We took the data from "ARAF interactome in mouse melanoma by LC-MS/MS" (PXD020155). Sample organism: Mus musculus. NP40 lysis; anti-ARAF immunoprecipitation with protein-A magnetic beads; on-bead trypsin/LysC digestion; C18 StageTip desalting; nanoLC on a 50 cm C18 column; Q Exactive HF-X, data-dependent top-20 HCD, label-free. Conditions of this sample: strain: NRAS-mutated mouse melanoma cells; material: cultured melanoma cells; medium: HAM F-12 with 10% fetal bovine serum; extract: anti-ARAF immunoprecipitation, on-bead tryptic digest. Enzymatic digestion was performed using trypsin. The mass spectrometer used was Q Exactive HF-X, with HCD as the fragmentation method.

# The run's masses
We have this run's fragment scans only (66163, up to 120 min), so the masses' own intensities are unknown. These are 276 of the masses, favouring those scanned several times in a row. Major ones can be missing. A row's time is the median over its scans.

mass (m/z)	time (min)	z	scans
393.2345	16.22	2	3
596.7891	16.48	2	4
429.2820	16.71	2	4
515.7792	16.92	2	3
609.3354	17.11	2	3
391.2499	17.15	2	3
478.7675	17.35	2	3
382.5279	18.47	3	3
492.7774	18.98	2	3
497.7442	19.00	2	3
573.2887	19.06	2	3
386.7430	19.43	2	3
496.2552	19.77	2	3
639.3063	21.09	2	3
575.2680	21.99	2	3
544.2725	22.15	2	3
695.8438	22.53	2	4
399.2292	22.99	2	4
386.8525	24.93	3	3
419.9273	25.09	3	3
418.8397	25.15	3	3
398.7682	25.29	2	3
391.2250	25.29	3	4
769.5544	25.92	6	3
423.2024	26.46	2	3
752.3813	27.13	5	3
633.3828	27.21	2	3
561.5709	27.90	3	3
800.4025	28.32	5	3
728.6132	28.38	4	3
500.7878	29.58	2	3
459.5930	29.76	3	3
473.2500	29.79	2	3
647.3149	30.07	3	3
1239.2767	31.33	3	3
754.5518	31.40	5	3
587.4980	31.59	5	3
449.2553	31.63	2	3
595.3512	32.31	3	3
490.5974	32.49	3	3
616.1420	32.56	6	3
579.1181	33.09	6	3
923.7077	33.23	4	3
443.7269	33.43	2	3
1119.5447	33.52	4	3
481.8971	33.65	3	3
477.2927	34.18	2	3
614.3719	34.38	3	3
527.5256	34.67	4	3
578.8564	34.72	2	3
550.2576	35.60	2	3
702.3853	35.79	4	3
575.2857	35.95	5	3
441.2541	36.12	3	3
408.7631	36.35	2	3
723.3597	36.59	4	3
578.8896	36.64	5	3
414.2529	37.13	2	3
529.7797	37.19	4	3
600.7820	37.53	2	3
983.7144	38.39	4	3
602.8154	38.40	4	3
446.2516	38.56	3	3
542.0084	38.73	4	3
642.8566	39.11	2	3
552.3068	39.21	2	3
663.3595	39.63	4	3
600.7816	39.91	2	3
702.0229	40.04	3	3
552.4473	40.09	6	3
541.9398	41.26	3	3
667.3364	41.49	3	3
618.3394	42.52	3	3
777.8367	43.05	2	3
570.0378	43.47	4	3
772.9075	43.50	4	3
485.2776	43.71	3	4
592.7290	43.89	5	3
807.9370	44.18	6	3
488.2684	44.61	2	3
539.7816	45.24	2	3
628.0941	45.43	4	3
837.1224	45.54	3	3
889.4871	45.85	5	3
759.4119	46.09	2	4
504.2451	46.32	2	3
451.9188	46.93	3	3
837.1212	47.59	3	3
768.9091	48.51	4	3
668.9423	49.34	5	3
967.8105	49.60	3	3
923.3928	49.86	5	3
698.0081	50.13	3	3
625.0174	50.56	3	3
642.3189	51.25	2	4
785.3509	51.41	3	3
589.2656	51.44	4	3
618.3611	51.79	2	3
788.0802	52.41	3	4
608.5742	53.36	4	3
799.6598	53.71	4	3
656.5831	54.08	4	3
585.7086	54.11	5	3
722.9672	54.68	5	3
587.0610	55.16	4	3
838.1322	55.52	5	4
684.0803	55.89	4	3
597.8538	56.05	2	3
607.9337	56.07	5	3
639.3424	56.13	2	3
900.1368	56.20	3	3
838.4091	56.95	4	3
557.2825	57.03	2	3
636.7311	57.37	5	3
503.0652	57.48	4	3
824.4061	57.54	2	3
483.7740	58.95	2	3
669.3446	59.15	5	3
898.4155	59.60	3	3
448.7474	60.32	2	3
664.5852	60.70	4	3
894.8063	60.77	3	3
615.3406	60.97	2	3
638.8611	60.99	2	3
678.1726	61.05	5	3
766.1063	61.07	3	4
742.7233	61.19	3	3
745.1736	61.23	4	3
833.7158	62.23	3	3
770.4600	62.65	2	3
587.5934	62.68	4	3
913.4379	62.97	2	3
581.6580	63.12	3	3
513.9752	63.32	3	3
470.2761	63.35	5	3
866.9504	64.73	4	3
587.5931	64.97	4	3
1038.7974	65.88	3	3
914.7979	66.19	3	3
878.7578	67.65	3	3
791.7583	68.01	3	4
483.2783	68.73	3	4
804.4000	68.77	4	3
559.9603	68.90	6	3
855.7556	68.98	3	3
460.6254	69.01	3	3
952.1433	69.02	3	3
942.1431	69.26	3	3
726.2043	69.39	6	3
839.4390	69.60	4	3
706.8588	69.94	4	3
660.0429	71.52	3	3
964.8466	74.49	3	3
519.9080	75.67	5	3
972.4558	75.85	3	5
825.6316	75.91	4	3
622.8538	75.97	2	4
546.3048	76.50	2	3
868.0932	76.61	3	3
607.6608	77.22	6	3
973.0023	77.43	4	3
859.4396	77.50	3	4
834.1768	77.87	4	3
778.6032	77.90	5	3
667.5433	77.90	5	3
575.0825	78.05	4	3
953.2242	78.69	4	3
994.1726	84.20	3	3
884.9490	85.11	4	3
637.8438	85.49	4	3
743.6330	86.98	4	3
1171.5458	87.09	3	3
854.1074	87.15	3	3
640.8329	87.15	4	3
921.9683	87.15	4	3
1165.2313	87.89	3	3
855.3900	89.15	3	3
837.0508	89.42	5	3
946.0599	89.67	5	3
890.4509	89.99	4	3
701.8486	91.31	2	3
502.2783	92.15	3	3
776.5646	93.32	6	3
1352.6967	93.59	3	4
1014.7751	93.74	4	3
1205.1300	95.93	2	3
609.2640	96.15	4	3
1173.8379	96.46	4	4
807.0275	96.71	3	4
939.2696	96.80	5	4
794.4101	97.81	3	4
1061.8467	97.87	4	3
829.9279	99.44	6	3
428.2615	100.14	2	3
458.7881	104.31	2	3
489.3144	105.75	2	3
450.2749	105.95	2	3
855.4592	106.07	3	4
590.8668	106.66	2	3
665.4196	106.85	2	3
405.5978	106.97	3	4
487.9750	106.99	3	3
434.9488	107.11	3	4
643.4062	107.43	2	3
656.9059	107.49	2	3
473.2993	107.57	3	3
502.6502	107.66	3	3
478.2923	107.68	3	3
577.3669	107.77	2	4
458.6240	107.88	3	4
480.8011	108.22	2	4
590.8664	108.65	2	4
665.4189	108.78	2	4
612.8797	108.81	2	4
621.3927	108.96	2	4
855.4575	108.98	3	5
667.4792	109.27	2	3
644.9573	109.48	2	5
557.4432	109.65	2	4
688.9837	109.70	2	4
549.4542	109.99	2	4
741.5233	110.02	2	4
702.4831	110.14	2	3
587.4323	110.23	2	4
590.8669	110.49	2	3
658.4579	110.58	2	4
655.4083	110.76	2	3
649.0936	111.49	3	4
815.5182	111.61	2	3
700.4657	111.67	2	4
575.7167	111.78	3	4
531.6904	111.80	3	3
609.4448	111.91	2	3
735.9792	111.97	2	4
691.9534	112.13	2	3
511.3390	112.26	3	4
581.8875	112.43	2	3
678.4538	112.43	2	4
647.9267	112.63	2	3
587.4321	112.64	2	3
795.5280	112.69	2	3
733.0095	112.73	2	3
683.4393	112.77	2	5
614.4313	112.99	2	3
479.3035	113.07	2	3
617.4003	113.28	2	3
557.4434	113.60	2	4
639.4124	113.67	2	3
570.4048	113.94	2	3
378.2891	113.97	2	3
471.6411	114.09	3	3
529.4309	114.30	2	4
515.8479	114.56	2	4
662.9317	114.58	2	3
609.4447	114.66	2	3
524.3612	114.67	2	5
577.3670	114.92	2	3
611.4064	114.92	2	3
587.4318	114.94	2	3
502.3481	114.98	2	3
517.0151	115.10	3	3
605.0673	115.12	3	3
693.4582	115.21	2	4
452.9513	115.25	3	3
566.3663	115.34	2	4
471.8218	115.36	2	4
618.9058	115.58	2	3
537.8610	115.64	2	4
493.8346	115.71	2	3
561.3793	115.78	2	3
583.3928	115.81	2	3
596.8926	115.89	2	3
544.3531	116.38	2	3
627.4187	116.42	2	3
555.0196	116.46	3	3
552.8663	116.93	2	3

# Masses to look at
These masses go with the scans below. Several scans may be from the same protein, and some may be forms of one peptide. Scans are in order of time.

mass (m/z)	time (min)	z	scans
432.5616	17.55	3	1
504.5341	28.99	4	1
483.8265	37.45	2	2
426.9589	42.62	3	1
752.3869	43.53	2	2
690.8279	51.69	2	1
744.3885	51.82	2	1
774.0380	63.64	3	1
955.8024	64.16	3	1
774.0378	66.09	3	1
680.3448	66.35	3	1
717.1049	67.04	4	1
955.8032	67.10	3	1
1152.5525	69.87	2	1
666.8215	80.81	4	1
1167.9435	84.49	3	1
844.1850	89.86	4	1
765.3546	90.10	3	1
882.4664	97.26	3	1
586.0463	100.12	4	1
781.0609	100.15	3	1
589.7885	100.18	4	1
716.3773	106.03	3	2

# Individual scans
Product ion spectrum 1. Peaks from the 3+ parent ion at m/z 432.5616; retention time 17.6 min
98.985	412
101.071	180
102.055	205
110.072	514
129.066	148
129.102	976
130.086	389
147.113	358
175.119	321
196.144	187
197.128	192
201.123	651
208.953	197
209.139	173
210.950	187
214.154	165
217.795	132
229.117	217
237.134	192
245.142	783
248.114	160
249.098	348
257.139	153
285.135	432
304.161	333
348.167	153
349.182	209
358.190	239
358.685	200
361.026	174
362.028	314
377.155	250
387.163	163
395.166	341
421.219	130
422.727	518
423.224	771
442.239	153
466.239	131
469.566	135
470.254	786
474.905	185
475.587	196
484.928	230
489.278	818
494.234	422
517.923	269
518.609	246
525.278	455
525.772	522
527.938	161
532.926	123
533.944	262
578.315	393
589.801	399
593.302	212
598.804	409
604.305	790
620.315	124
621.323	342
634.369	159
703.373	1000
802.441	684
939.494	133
Peptide matches:
1. VEQHVVDGKER, probability 99%
From: RNA-splicing ligase RtcB homolog (Rtcb, Q99LF4)
Ions assigned:
imm. Q	101.071
imm. E	102.055
imm. H	110.072
y1+	175.119
a2+	201.123
internal HV-CO	209.139
b2+	229.117
internal HV	237.134
y4++	245.142
y2+	304.161
internal EQH-H2O	377.155
internal EQH	395.166
a4+	466.239
y8++	470.254
y4+	489.278
b4+	494.234
y9-H2O++	525.278
y9-NH3++	525.772
y10-H2O++	589.801
b5+	593.302
y10++	598.804
y5+	604.305
y6+	703.373
y7+	802.441
y8+	939.494

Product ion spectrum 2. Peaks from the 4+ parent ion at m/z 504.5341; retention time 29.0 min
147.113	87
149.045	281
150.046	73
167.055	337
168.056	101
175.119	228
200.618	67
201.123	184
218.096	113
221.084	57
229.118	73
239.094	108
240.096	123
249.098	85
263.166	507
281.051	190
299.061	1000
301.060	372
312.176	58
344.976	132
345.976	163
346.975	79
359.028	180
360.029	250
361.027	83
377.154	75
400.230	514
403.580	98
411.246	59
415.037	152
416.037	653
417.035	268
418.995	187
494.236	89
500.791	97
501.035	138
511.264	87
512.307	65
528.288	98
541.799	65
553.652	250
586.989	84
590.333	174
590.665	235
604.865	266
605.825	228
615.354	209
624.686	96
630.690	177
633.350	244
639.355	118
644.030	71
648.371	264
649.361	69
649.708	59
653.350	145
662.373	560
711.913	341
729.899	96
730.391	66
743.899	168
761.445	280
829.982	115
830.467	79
Against scan 1, the neutral mass is about 719.44 Da heavier. The peaks in common include that scan's b2+, b4+ and y1+. Shifted by that mass, divided by the ion's charge: that scan's y4++ to 604.865 (y10++ here), y8++ to 829.982 (y14++ here).
Peptide matches:
1. VEQHVVDGKERTLLVHR, probability 99%
From: RNA-splicing ligase RtcB homolog (Rtcb, Q99LF4)
Ions assigned:
y1+	175.119
a2+	201.123
b2+	229.118
y2+	312.176
y10+++	403.580
y3+	411.246
b4+	494.236
y8++	512.307
y14+++	553.652
y10++	604.865
y16+++	639.355
y11++	662.373
y12++	711.913
y13++	761.445
y14++	829.982

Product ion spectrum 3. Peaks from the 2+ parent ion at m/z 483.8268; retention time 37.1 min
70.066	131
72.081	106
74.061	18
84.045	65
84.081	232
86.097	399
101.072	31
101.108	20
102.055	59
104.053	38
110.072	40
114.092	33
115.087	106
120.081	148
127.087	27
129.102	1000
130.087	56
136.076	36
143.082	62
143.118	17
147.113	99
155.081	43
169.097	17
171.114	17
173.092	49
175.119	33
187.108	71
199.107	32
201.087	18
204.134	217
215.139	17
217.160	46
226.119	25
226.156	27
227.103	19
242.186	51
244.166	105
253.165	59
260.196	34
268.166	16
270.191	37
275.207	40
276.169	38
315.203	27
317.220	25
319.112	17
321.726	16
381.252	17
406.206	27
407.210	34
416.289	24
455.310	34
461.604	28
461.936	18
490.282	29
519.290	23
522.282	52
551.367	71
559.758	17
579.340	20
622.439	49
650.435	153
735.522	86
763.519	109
Peptide matches:
1. LRPIAVIKG, probability 98%
From: RNA-splicing ligase RtcB homolog (Rtcb, Q99LF4)
Ions assigned:
imm. P	70.066
imm. V	72.081
imm. K-NH3	84.081
imm. L/I	86.097
imm. K	101.108
y2-NH3+	187.108
y2+	204.134
y5++	244.166
b2-NH3+	253.165
b2+	270.191
y3+	317.220
internal PIAV	381.252
y4+	416.289
b5+	551.367
a6+	622.439
b6+	650.435
a7+	735.522
b7+	763.519

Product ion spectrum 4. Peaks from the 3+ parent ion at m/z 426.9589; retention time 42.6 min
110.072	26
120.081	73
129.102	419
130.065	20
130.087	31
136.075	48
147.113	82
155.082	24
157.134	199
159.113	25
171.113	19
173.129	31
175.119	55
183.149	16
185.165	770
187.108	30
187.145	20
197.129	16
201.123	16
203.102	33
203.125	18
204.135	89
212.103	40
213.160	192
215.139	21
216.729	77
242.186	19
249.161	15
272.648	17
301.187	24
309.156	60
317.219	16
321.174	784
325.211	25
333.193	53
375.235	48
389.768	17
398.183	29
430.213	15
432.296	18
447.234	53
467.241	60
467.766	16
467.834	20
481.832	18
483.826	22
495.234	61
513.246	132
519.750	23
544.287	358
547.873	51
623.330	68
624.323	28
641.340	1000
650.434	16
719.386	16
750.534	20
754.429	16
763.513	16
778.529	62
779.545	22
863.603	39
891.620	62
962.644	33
Compared with scan 3, this peptide measures about 312.22 Da heavier. Recurring here: scan 3's y2+ and y3+. Shifted by that mass: scan 3's b6+ to 962.644 (b9+ here).
Peptide matches:
1. AIKLRPIAVIKG, probability 90%
From: RNA-splicing ligase RtcB homolog (Rtcb, Q99LF4)
Ions assigned:
a2+	157.134
y3++	159.113
y2-NH3+	187.108
y2+	204.135
y3+	317.219
b8++	432.296
b9++	481.832
y9++	483.826
y10++	547.873
b9+	962.644
Another precursor seems to contribute: VLPPNWK (2+, m/z 427.25): y1+ 147.113, b2+ 213.160, y2+ 333.193, y3+ 447.234, y4+ 544.287, y5+ 641.340, y6+ 754.429

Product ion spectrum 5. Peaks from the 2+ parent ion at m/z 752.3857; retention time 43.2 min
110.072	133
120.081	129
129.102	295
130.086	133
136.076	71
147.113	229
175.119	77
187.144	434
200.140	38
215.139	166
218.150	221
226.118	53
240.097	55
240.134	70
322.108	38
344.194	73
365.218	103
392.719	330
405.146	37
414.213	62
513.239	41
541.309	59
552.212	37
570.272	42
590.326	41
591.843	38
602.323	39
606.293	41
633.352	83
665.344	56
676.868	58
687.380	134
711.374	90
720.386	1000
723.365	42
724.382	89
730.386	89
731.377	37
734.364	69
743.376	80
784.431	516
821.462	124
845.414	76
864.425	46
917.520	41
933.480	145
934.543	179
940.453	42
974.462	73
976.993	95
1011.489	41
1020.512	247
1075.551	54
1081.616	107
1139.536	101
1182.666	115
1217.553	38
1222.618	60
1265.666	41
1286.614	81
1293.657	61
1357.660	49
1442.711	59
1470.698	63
Peptide matches:
1. SSM[+15.9949]TFLTRQAFAK, probability 99%
From: RNA-splicing ligase RtcB homolog (Rtcb, Q99LF4)
Ions assigned:
imm. F	120.081
y1-H2O+	129.102
y1-NH3+	130.086
y1+	147.113
y2-H2O+	200.140
y2+	218.150
b3+	322.108
y3+	365.218
b4-H2O+	405.146
y9++	541.309
b5-H2O+	552.212
b10++	570.272
y10++	591.843
y11-CH4SO++	633.352
y11++	665.344
precursor-CH4SO++	720.386
precursor-H2O++	743.376
y7+	821.462
y8-NH3+	917.520
y8+	934.543
b8+	940.453
b10-CH4SO+	1075.551
y9+	1081.616
b10+	1139.536
y10+	1182.666
b11-CH4SO+	1222.618
b11+	1286.614
b12-CH4SO+	1293.657
b12+	1357.660

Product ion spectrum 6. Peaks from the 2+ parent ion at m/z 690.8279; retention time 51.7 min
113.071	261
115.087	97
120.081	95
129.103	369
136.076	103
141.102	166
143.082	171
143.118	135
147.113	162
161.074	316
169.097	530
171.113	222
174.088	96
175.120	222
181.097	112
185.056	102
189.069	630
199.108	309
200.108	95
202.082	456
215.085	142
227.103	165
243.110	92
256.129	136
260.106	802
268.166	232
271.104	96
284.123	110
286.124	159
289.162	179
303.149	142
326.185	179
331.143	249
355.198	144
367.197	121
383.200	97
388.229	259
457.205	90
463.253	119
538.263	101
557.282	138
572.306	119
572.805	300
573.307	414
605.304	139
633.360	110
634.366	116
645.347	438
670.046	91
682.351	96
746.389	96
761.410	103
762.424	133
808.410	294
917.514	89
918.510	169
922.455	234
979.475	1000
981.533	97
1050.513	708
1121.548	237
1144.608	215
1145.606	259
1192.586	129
Peptide matches:
1. GMAAAGNYAWVNR, probability 99%
From: RNA-splicing ligase RtcB homolog (Rtcb, Q99LF4)
Ions assigned:
internal AA-CO	115.087
imm. Y	136.076
internal AA	143.082
a2+	161.074
y1+	175.120
b2+	189.069
internal AGN	243.110
b3+	260.106
y2+	289.162
a4+	303.149
b4+	331.143
y3+	388.229
y4-NH3+	557.282
y5+	645.347
y6+	808.410
y7+	922.455
y8+	979.475
y9+	1050.513
y10+	1121.548
y11+	1192.586

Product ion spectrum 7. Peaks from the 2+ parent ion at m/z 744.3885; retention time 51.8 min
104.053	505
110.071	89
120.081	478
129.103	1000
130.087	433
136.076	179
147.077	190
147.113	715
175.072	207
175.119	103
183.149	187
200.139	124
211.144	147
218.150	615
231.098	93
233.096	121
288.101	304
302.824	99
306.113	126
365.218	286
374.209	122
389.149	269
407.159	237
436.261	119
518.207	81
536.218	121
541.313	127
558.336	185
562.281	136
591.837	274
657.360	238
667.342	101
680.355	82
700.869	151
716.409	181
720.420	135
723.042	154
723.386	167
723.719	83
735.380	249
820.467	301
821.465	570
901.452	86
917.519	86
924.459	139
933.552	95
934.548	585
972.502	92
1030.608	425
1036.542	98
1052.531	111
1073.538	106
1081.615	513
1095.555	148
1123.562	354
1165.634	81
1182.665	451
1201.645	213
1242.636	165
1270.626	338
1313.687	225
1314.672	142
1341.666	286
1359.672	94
Against scan 5, the neutral mass is about 15.99 Da lighter. Recurring here: that scan's y2+, y3+, y7+, y8+, y9+, y9++, y10+ and y10++. Shifted by that mass, divided by the ion's charge: scan 5's b3+ to 306.113, b8+ to 924.459, b10+ to 1123.562, b10++ to 562.281, b11+ to 1270.626.
Peptide matches:
1. SSMTFLTRQAFAK, probability 99%
From: RNA-splicing ligase RtcB homolog (Rtcb, Q99LF4)
Ions assigned:
imm. M	104.053
imm. F	120.081
y1-H2O+	129.103
y1-NH3+	130.087
a2+	147.077
y1+	147.113
b2+	175.072
y2-H2O+	200.139
y2+	218.150
internal MT	233.096
b3-H2O+	288.101
b3+	306.113
y3+	365.218
b4-H2O+	389.149
b4+	407.159
y4+	436.261
b5-H2O+	536.218
y9++	541.313
b10++	562.281
y10++	591.837
y11++	657.360
y12++	700.869
y6+	720.420
precursor-H2O++	735.380
y7+	821.465
y8-NH3+	917.519
b8+	924.459
y8+	934.548
b9+	1052.531
y9+	1081.615
b10+	1123.562
y10-NH3+	1165.634
y10+	1182.665
a11+	1242.636
b11+	1270.626
b12+	1341.666

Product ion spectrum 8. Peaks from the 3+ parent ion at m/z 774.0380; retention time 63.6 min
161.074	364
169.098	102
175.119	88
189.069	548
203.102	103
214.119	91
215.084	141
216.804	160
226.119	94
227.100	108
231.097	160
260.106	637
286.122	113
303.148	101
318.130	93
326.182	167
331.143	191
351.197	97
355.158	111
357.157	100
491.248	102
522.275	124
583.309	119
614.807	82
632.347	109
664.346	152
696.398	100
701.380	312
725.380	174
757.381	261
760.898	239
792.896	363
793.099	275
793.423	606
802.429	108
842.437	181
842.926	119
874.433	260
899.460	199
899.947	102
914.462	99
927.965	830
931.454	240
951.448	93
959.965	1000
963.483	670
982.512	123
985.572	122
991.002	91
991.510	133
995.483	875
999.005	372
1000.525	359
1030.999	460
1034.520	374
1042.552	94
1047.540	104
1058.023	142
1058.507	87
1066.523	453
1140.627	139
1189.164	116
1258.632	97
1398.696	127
Relative to scan 6, this peptide measures about 939.45 Da heavier. Shared peaks include scan 6's b2+, b3+, b4+ and y1+.
Peptide matches:
1. GMAAAGNYAWVNRSSM[+15.9949]TFLTR, probability 99%
From: RNA-splicing ligase RtcB homolog (Rtcb, Q99LF4)
Ions assigned:
a2+	161.074
y1+	175.119
b2+	189.069
internal VN	214.119
b3+	260.106
a4+	303.148
b4+	331.143
y10++	614.807
y11-CH4SO++	632.347
y11++	664.346
y12-CH4SO++	725.380
y12++	757.381
y13-CH4SO++	760.898
y13++	792.896
y14-CH4SO++	842.437
y14++	874.433
y15-CH4SO++	899.460
y16-CH4SO++	927.965
y15++	931.454
y16-NH3++	951.448
y16++	959.965
y17-CH4SO++	963.483
y17++	995.483
y18-CH4SO++	999.005
y18++	1030.999
y19-CH4SO++	1034.520
y19++	1066.523

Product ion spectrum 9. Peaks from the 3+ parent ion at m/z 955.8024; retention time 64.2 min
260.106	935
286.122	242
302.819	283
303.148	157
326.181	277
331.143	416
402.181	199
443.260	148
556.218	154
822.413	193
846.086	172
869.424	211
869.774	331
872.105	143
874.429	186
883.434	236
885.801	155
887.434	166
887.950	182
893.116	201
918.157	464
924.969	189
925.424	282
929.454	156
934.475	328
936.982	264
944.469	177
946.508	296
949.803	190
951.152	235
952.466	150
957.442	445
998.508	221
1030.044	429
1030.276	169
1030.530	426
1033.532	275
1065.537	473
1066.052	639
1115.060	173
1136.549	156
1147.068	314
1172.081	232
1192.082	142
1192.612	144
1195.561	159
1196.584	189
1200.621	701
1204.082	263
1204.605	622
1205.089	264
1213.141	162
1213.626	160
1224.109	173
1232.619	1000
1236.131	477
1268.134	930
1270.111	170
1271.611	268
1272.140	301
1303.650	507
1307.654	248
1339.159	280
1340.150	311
Relative to scan 8, this peptide measures about 545.29 Da heavier. The peaks in common include that scan's b3+ and b4+. Shifted by that mass, divided by the ion's charge: that scan's y11++ to 936.982 (y16++ here), y12++ to 1030.044 (y17++ here), y13++ to 1065.537 (y18++ here), y14++ to 1147.068 (y19++ here), y15++ to 1204.082 (y20++ here).
Peptide matches:
1. GMAAAGNYAWVNRSSM[+15.9949]TFLTRQAFAK, probability 90%
From: RNA-splicing ligase RtcB homolog (Rtcb, Q99LF4)
Ions assigned:
b3+	260.106
a4+	303.148
b4+	331.143
b5+	402.181
b7-NH3+	556.218
y24+++	893.116
y16++	936.982
precursor-H2O+++	949.803
b18-H2O++	957.442
y17++	1030.044
y18++	1065.537
y19++	1147.068
y20++	1204.082
y21-NH3++	1224.109
y21++	1232.619
y22-CH4SO++	1236.131
y22++	1268.134
y23++	1303.650
y24++	1339.159

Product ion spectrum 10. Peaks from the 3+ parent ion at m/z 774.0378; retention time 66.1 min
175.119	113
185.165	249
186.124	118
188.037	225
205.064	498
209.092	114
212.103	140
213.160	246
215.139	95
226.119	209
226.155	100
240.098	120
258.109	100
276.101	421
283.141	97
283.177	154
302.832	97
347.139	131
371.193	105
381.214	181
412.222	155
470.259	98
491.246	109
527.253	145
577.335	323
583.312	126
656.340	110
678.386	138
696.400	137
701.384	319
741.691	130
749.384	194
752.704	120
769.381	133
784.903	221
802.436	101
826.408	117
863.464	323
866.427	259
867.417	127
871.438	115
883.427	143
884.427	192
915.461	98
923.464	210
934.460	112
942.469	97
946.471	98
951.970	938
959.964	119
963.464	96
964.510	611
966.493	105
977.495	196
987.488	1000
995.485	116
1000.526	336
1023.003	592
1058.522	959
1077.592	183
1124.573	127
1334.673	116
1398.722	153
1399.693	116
Peptide matches:
1. GM[+15.9949]AAAGNYAWVNRSSMTFLTR, probability 99%
From: RNA-splicing ligase RtcB homolog (Rtcb, Q99LF4)
Ions assigned:
y1+	175.119
y3-H2O++	186.124
b2+	205.064
b3-CH4SO+	212.103
internal LT	215.139
b3+	276.101
b4-CH4SO+	283.141
b4+	347.139
y11++	656.340
y12++	749.384
precursor-CH4SO+++	752.704
y13++	784.903
y14++	866.427
y15++	923.464
y8+	942.469
y16++	951.970
y17++	987.488
y18++	1023.003
y19++	1058.522
Another precursor seems to contribute: VLEQLTGQTPVFSK (2+, m/z 773.93): b2+ 213.160, y3+ 381.214, b4+ 470.259, y5+ 577.335, y6+ 678.386, y8+ 863.464, y9+ 964.510, y10+ 1077.592

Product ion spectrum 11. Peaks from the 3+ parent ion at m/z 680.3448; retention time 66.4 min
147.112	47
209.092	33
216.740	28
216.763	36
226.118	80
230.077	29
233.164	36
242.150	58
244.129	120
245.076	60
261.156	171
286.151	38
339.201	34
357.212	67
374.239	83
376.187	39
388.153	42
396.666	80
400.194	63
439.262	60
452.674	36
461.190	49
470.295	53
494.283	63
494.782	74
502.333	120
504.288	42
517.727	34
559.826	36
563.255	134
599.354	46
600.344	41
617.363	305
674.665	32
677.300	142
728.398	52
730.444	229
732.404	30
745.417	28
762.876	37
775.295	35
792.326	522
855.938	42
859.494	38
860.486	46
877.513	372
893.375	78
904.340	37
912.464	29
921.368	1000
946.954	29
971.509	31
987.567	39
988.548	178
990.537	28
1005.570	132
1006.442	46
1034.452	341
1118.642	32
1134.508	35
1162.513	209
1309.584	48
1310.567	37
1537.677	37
Peptide matches:
1. [+42.0106]-SRNYNDELQFLDKINK, probability 99%
From: RNA-splicing ligase RtcB homolog (Rtcb, Q99LF4)
Ions assigned:
y1+	147.112
internal ND	230.077
internal LQ	242.150
y2-NH3+	244.129
internal DE	245.076
y2+	261.156
b2+	286.151
y3-NH3+	357.212
y3+	374.239
internal FLD	376.187
b6-NH3++	388.153
b6++	396.666
b3+	400.194
y7++	439.262
b7-NH3++	452.674
b7++	461.190
internal LDKI	470.295
y8-H2O++	494.283
y8-NH3++	494.782
y4+	502.333
b8++	517.727
y9++	559.826
b4+	563.255
y5-H2O+	599.354
y5+	617.363
precursor-NH3+++	674.665
b5+	677.300
y6+	730.444
b6-NH3+	775.295
b6+	792.326
y7-H2O+	859.494
y7-NH3+	860.486
y7+	877.513
a7+	893.375
b7-NH3+	904.340
b7+	921.368
b15++	946.954
y8-H2O+	987.567
y8-NH3+	988.548
y8+	1005.570
b8+	1034.452
y9+	1118.642
a9+	1134.508
b9+	1162.513
b10+	1309.584
b12+	1537.677

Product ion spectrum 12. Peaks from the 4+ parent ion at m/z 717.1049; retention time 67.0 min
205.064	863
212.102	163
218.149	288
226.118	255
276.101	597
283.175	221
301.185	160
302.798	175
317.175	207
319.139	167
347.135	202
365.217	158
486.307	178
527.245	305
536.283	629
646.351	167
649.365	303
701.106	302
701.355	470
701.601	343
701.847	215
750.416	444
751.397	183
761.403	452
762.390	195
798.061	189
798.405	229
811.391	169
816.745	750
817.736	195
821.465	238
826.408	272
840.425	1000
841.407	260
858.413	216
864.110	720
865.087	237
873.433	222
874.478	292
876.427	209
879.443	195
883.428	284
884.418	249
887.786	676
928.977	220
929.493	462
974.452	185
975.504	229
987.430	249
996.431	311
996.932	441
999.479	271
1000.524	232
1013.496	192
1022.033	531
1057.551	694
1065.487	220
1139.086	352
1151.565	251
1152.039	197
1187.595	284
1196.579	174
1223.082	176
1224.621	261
Compared with scan 10, this peptide measures about 545.30 Da heavier. Recurring here: that scan's b2+, b3+ and b4+. Shifted by that mass, divided by the ion's charge: that scan's y11++ to 928.977 (y16++ here), y12++ to 1022.033 (y17++ here), y13++ to 1057.551 (y18++ here), y14++ to 1139.086 (y19++ here), y16++ to 1224.621 (y21++ here).
Peptide matches:
1. GM[+15.9949]AAAGNYAWVNRSSMTFLTRQAFAK, probability 99%
From: RNA-splicing ligase RtcB homolog (Rtcb, Q99LF4)
Ions assigned:
b2+	205.064
b3-CH4SO+	212.102
y2+	218.149
b3+	276.101
b4+	347.135
y3+	365.217
precursor-CH4SO++++	701.106
precursor-CH4SO++++ M+1	701.355
precursor-CH4SO++++ M+2	701.601
precursor-CH4SO++++ M+3	701.847
y21+++	816.745
y7+	821.465
y22+++	840.425
y23+++	864.110
y15++	879.443
b24+++	883.428
y24+++	887.786
y16++	928.977
y17++	1022.033
y18++	1057.551
y19++	1139.086
b21++	1151.565
y20-NH3++	1187.595
y21++	1224.621

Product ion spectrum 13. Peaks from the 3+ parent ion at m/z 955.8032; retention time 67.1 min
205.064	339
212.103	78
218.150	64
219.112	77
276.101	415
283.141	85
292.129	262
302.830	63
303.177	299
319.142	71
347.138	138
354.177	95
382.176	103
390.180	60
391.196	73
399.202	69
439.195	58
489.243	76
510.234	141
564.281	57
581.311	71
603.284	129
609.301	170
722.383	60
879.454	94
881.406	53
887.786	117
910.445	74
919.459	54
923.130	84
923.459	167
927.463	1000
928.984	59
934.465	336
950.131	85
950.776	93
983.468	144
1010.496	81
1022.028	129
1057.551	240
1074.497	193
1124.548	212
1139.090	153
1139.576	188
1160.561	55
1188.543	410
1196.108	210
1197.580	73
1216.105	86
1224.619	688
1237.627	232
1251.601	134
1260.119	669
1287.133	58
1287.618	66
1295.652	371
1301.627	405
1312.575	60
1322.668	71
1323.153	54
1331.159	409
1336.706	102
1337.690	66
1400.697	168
The same neutral mass as scan 12, at another charge and at about the same time. The peaks in common include that scan's y2+, y15++, y16++, y17++, y18++, y19++, y21++ and y24+++.
Peptide matches:
1. GM[+15.9949]AAAGNYAWVNRSSMTFLTRQAFAK, probability 90%
From: RNA-splicing ligase RtcB homolog (Rtcb, Q99LF4)
Ions assigned:
b2+	205.064
b3-CH4SO+	212.103
y2+	218.150
internal AF	219.112
b3+	276.101
b4-CH4SO+	283.141
a4+	319.142
b4+	347.138
b5-CH4SO+	354.177
y15++	879.454
y24+++	887.786
y16++	928.984
precursor-CH4SO+++	934.465
precursor-NH3+++	950.131
y17++	1022.028
y18++	1057.551
y19++	1139.090
y20++	1196.108
y21-NH3++	1216.105
y21++	1224.619
y22-NH3++	1251.601
y22++	1260.119
y23-NH3++	1287.133
y23++	1295.652
y24-NH3++	1322.668
y24++	1331.159

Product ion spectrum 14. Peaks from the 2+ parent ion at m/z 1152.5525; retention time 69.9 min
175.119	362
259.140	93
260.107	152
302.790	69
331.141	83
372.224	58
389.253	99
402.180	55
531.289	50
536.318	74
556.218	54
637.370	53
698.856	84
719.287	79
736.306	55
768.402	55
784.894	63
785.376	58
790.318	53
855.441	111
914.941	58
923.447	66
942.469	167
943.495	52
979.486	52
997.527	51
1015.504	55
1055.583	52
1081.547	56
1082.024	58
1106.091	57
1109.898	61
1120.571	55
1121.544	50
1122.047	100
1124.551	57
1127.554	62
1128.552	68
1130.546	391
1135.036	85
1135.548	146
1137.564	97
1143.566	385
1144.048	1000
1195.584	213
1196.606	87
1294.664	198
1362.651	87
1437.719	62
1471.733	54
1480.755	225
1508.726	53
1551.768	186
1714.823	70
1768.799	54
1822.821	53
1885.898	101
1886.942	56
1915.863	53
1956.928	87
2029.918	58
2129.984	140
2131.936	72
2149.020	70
Relative to scan 10, this peptide measures about 16.00 Da lighter. The peaks in common include scan 10's y1+, y8+, y13++ and y15++. Moved by the same mass: scan 10's b3+ to 260.107, b4+ to 331.141.
Peptide matches:
1. GMAAAGNYAWVNRSSMTFLTR, probability 99%
From: RNA-splicing ligase RtcB homolog (Rtcb, Q99LF4)
Ions assigned:
y1+	175.119
y2-NH3+	259.140
b3+	260.107
b4+	331.141
y3-NH3+	372.224
y3+	389.253
b5+	402.180
y4+	536.318
b7-NH3+	556.218
y5+	637.370
b8-NH3+	719.287
b8+	736.306
y6+	768.402
y13++	784.894
b9-NH3+	790.318
y7+	855.441
y15-NH3++	914.941
y15++	923.447
y8+	942.469
y9-NH3+	1081.547
precursor-H2O++	1143.566
precursor-NH3++	1144.048
y10-NH3+	1195.584
y11-NH3+	1294.664
b13+	1362.651
y12-NH3+	1480.755
y13-NH3+	1551.768
y14-NH3+	1714.823
b17+	1768.799
y16-NH3+	1885.898
b18+	1915.863
y17-NH3+	1956.928
b20+	2129.984

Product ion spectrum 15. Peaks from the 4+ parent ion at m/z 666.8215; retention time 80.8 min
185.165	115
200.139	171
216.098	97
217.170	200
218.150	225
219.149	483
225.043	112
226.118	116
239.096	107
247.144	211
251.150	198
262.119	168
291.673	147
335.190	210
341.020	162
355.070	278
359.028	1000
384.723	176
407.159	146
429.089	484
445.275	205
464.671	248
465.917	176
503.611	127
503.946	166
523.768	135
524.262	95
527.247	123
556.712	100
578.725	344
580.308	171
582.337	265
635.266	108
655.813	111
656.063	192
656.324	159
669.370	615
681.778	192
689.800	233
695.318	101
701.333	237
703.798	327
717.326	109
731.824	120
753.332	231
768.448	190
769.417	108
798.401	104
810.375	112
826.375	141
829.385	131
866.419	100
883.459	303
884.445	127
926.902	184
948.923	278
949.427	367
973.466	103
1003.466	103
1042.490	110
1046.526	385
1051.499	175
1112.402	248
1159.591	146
Peptide matches:
1. VFNTTPDDLDLHVIYDVSHNIAK and a calcium ion in place of two protons (+37.947 Da), position not fixed by the fragments, probability 90%
From: RNA-splicing ligase RtcB homolog (Rtcb, Q99LF4)
Ions assigned:
y2-H2O+	200.139
internal NT	216.098
y2+	218.150
a2+	219.149
b2+	247.144
internal LH	251.150
internal FN	262.119
y5++	291.673
y6++	335.190
y7++	384.723
y4+	445.275
y12+++	465.917
y13+++	503.611
y13+++ M+1	503.946
y9++	523.768
y10++	580.308
y5+	582.337
y6+	669.370
y18+++	701.333
b12++	703.798
b13++	753.332
y7+	768.448
y8+	883.459
b16++	948.923
b16++ M+1	949.427
b9+	1003.466
y18-H2O++	1042.490
y9+	1046.526
y18++	1051.499
y10+	1159.591

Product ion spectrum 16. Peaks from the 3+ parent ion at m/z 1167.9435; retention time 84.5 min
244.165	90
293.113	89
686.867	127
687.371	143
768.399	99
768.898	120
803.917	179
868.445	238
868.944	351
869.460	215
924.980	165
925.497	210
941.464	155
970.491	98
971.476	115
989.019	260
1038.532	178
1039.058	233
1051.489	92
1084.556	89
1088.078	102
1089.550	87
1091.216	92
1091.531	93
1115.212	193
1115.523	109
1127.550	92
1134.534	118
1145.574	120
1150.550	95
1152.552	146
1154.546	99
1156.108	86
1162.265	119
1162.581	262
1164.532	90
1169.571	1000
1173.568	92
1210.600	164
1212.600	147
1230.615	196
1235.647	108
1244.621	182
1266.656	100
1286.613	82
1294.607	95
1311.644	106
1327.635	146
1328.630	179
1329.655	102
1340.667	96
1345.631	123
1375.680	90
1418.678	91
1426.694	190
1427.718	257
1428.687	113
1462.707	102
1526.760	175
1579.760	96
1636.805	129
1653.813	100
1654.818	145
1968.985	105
Peptide matches:
1. RGLPQLGTLGAGNHYAEIQVVDEIFNEYAAKK, probability 90%
From: RNA-splicing ligase RtcB homolog (Rtcb, Q99LF4)
Ions assigned:
b14++	686.867
b14++ M+1	687.371
b15++	768.399
b15++ M+1	768.898
b16++	803.917
b17++	868.445
b17++ M+1	868.944
b18++	924.980
y8+	970.491
b19++	989.019
b20++	1038.532
b21++	1088.078
b22++	1145.574
precursor-NH3+++	1162.265
y21-H2O++	1210.600
y10+	1212.600
b24++	1266.656
y11+	1327.635
y11+ M+1	1328.630
y12+	1426.694
y29-NH3++	1579.760
y14-NH3+	1636.805
y14+	1653.813
y14+ M+1	1654.818

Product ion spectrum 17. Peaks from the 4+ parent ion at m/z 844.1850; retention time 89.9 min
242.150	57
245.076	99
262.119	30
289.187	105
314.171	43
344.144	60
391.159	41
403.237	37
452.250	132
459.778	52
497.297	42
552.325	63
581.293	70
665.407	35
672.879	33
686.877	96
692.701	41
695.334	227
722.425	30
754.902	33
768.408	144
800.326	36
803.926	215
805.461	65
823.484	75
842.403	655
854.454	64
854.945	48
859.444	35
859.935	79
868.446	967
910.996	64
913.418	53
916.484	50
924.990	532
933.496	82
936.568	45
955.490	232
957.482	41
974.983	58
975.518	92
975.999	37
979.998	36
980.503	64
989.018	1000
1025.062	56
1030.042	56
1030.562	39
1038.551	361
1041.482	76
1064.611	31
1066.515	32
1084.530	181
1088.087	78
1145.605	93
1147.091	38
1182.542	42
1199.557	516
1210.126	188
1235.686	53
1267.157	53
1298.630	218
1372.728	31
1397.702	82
Relative to scan 16, this peptide measures about 128.10 Da lighter. Recurring here: that scan's b14++, b15++, b16++, b17++, b18++, b19++, b20++ and b21++. Shifted by that mass: scan 16's y8+ to 842.403 (y7+ here), y11+ to 1199.557 (y10+ here).
Peptide matches:
1. RGLPQLGTLGAGNHYAEIQVVDEIFNEYAAK, probability 99%
From: RNA-splicing ligase RtcB homolog (Rtcb, Q99LF4)
Ions assigned:
internal QL	242.150
internal DE	245.076
internal FN	262.119
y3+	289.187
internal AEI	314.171
internal VDE	344.144
internal FNE	391.159
b8-H2O++	403.237
y4+	452.250
b9-H2O++	459.778
b10++	497.297
b5+	552.325
y5+	581.293
b6+	665.407
b14++	686.877
b20+++	692.701
y6+	695.334
b7+	722.425
b15++	768.408
b16++	803.926
b8-H2O+	805.461
b8+	823.484
y7+	842.403
b17-H2O++	859.444
b17-NH3++	859.935
b17++	868.446
b18-NH3++	916.484
b18++	924.990
b9+	936.568
y8+	955.490
b19-NH3++	980.503
b19++	989.018
b20-NH3++	1030.042
b20++	1038.551
b11+	1064.611
y9-H2O+	1066.515
y9+	1084.530
b21++	1088.087
b22++	1145.605
y10-NH3+	1182.542
y10+	1199.557
b23++	1210.126
b13+	1235.686
y11+	1298.630
y12+	1397.702

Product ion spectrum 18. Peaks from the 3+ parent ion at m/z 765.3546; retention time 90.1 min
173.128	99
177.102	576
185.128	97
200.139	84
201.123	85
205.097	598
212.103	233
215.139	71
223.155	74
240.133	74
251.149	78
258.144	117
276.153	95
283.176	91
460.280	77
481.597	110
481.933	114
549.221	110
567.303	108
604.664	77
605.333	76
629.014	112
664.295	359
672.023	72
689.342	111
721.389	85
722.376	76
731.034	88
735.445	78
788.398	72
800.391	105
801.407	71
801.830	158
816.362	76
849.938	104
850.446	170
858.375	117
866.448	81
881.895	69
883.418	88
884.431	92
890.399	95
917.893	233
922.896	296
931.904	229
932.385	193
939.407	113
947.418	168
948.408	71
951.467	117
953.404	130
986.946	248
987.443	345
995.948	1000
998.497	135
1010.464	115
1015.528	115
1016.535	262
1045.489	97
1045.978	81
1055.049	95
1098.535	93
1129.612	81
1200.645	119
Peptide matches:
1. GFVPNMQVEGVFYVNDALEK, carrying a calcium ion in place of two protons (+37.947 Da) at an undetermined site, probability 40%
From: RNA-splicing ligase RtcB homolog (Rtcb, Q99LF4), if the peptide is right
Ions assigned:
a2+	177.102
internal AL	185.128
b2+	205.097
internal PN	212.103
y2-H2O+	258.144
y2+	276.153
y4+	460.280
y17+++	664.295
y6+	689.342
y14-NH3++	816.362
y15-NH3++	881.895
y15++	890.399
y16++	947.418
y8+	951.467
y17-H2O++	986.946
y17-NH3++	987.443
y17++	995.948
y18++	1045.489
y9+	1098.535

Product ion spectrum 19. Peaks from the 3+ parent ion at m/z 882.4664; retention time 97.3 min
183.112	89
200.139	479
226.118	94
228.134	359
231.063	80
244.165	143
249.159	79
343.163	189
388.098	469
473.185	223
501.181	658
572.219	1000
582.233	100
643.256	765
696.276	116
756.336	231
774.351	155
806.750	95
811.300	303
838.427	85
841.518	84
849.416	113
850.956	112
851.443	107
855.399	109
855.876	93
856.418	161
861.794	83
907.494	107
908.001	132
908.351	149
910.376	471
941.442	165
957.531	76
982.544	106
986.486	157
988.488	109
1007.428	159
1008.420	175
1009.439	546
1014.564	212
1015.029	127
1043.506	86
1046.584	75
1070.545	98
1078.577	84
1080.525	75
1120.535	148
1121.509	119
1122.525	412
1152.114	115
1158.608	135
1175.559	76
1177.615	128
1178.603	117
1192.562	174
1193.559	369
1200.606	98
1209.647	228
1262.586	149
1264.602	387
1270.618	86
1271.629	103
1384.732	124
Peptide matches:
1. NLDFQDVLDKLADM[+15.9949]GIAIRVASPK, probability 90%
From: RNA-splicing ligase RtcB homolog (Rtcb, Q99LF4)
Ions assigned:
a2+	200.139
b2+	228.134
y2+	244.165
b3+	343.163
y8+	841.518
y16++	850.956
b18-NH3++	986.486
y19++	1014.564
y20-CH4SO++	1046.584
y20++	1078.577
y21++	1152.114
y22++	1209.647

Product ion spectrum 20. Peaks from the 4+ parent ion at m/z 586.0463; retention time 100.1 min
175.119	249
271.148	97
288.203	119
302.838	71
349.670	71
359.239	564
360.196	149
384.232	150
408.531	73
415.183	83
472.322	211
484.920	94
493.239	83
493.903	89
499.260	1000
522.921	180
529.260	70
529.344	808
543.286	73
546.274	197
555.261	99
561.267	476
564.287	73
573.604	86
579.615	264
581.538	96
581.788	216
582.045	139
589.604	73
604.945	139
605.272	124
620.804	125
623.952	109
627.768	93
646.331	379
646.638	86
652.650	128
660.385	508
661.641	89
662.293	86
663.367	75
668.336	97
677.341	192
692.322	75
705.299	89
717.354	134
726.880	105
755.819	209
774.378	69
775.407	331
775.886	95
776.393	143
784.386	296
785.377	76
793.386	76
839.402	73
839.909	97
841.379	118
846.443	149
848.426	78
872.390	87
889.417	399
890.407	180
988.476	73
Peptide matches:
1. RNLDFQDVLDKLADMGIAIR with a calcium ion in place of two protons (+37.947 Da) (unlocalised), probability 90%
From: RNA-splicing ligase RtcB homolog (Rtcb, Q99LF4)
Ions assigned:
y1+	175.119
b2+	271.148
y2+	288.203
y3+	359.239
b3+	384.232
y4+	472.322
y13+++	484.920
b4+	499.260
b13+++	522.921
y5+	529.344
b14+++	561.267
precursor-H2O++++	581.538
precursor-NH3++++	581.788
b15+++	604.945
y11++	620.804
b16+++	623.952
b10++	627.768
b5+	646.331
y6+	660.385
b17+++	661.641
y12-H2O++	668.336
y12++	677.341
y13++	726.880
b6+	774.378
y7+	775.407
y14-NH3++	775.886
y14-NH3++ M+1	776.393
y14++	784.386
y15-H2O++	839.402
y15-NH3++	839.909
y8+	846.443
y15++	848.426
b7-NH3+	872.390
b7+	889.417
b8+	988.476

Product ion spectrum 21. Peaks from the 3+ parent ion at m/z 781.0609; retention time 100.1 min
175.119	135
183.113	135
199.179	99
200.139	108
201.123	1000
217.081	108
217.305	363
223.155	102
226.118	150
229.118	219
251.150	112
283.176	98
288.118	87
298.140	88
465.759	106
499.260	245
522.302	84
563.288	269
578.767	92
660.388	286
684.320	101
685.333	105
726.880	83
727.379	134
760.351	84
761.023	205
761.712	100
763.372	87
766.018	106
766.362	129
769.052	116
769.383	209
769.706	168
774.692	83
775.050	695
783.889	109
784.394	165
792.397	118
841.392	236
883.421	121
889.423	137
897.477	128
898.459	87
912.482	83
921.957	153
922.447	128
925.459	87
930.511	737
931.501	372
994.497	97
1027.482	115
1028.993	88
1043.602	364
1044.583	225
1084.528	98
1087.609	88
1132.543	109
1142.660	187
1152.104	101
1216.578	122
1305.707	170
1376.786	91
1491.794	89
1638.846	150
Peptide matches:
1. RNLDFQDVLDKLADMGIAIR plus a calcium ion in place of two protons (+37.947 Da), site not determined, probability 40%
From: RNA-splicing ligase RtcB homolog (Rtcb, Q99LF4), if the peptide is right
Ions assigned:
y1+	175.119
b4+	499.260
y6+	660.388
y13++	726.880
y13++ M+1	727.379
precursor-H2O+++	775.050
b13++	783.889
y14++	784.394
b14++	841.392
b7+	889.423
y16++	921.957
b18++	1027.482
b9-NH3+	1084.528
y10+	1087.609

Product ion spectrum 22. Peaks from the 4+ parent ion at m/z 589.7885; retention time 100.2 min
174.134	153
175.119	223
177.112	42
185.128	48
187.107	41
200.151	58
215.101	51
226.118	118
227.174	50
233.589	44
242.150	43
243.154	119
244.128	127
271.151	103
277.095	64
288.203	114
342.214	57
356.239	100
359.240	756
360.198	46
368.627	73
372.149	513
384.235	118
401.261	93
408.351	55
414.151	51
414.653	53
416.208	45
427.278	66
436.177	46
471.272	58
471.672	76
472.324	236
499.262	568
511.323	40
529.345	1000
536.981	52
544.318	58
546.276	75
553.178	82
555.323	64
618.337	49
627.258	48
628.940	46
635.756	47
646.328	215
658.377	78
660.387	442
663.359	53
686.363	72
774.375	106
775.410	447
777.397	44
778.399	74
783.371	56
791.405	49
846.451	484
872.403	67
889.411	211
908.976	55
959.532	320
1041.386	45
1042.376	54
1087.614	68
Relative to scan 20, the neutral mass is about 14.97 Da heavier. Recurring here: scan 20's y1+, y2+, y3+, y4+, y5+, y6+, y7+ and y8+. Moved by the same mass, divided by the ion's charge: scan 20's b16+++ to 628.940.
Peptide matches:
1. RNLDFQDVLDKLADMGIAIR, carrying an iron(III) ion in place of three protons (+52.911 Da) at an undetermined site, probability 90%
From: RNA-splicing ligase RtcB homolog (Rtcb, Q99LF4)
Ions assigned:
y1+	175.119
internal LA	185.128
internal GIA	242.150
a2+	243.154
internal DK	244.128
b2+	271.151
y2+	288.203
y3-NH3+	342.214
a3+	356.239
y3+	359.240
b3+	384.235
b7++	471.672
y4+	472.324
b4+	499.262
y5+	529.345
y10++	544.318
a5+	618.337
b16+++	628.940
b5+	646.328
y12++	658.377
y6+	660.387
y7+	775.410
y14-NH3++	783.371
y8+	846.451
y9+	959.532
b8+	1041.386

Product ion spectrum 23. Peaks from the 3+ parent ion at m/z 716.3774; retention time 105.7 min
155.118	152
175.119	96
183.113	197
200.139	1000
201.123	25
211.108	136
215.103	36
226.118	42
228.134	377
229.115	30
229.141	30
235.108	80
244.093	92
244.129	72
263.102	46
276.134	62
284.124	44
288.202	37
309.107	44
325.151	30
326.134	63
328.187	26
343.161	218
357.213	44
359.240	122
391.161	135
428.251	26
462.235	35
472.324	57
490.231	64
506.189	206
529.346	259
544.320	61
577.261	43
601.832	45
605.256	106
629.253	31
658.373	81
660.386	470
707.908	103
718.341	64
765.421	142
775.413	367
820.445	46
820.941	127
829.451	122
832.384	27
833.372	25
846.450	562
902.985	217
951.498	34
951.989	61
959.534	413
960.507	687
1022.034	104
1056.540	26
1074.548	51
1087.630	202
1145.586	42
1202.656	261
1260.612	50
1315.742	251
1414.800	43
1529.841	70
Against scan 20, this peptide measures about 194.05 Da lighter. The peaks in common include scan 20's y1+, y2+, y3+, y4+, y5+, y6+, y7+ and y8+.
Peptide matches:
1. NLDFQDVLDKLADMGIAIR, probability 99%
From: RNA-splicing ligase RtcB homolog (Rtcb, Q99LF4)
Ions assigned:
y1+	175.119
a2+	200.139
b2-NH3+	211.108
internal DV	215.103
b2+	228.134
internal DF-CO	235.108
internal QD	244.093
internal DK	244.129
internal DF	263.102
internal FQ	276.134
y2+	288.202
b3-H2O+	325.151
b3-NH3+	326.134
internal DVL	328.187
b3+	343.161
internal LDK	357.213
y3+	359.240
internal DFQ	391.161
internal DKLA	428.251
a4+	462.235
y4+	472.324
b4+	490.231
internal DFQD	506.189
y5+	529.346
y10++	544.320
y11++	601.832
y12++	658.373
y6+	660.386
y13++	707.908
y14++	765.421
y7+	775.413
y15-H2O++	820.445
y15-NH3++	820.941
y15++	829.451
b7+	832.384
y8+	846.450
y16++	902.985
y17-H2O++	951.498
y17-NH3++	951.989
y9+	959.534
y17++	960.507
y10+	1087.630
y11+	1202.656
y12+	1315.742
y13+	1414.800
y14+	1529.841

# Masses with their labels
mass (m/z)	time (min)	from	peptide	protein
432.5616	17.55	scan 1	VEQHVVDGKER	Rtcb
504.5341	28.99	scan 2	VEQHVVDGKERTLLVHR	Rtcb
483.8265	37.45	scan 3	LRPIAVIKG	Rtcb
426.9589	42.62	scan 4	AIKLRPIAVIKG	Rtcb
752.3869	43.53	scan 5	SSM[+15.9949]TFLTRQAFAK	Rtcb
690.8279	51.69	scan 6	GMAAAGNYAWVNR	Rtcb
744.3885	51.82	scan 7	SSMTFLTRQAFAK	Rtcb
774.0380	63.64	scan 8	GMAAAGNYAWVNRSSM[+15.9949]TFLTR	Rtcb
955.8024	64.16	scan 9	GMAAAGNYAWVNRSSM[+15.9949]TFLTRQAFAK	Rtcb
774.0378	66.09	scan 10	GM[+15.9949]AAAGNYAWVNRSSMTFLTR	Rtcb
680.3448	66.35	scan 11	[+42.0106]-SRNYNDELQFLDKINK	Rtcb
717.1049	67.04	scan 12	GM[+15.9949]AAAGNYAWVNRSSMTFLTRQAFAK	Rtcb
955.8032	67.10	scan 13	GM[+15.9949]AAAGNYAWVNRSSMTFLTRQAFAK	Rtcb
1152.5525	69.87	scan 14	GMAAAGNYAWVNRSSMTFLTR	Rtcb
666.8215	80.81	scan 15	VFNTTPDDLDLHVIYDVSHNIAK with a calcium ion in place of two protons (+37.947 Da) (unlocalised)	Rtcb
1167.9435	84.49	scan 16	RGLPQLGTLGAGNHYAEIQVVDEIFNEYAAKK	Rtcb
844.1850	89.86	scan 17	RGLPQLGTLGAGNHYAEIQVVDEIFNEYAAK	Rtcb
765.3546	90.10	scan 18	GFVPNMQVEGVFYVNDALEK + a calcium ion in place of two protons (+37.947 Da) (site open) (only a guess)	Rtcb, if the peptide is right
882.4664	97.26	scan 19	NLDFQDVLDKLADM[+15.9949]GIAIRVASPK	Rtcb
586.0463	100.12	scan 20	RNLDFQDVLDKLADMGIAIR and a calcium ion in place of two protons (+37.947 Da), position not fixed by the fragments	Rtcb
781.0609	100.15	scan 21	RNLDFQDVLDKLADMGIAIR with a calcium ion in place of two protons (+37.947 Da) (unlocalised) (only a guess)	Rtcb, if the peptide is right
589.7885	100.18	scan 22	RNLDFQDVLDKLADMGIAIR with an iron(III) ion in place of three protons (+52.911 Da); the site is not settled	Rtcb
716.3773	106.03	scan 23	NLDFQDVLDKLADMGIAIR	Rtcb

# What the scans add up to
- Scans 1, 2, 3, 4, 5, 6, 7, 8, 9, 10, 11, 12, 13, 14, 15, 16, 17, 19, 20, 22 and 23: 15 peptides of RNA-splicing ligase RtcB homolog (Rtcb, Q99LF4). These scans cover residues 2-17, 214-245, 309-374, 441-465 and 494-505 of its 505 residues. Scans 18 and 21 may belong here too.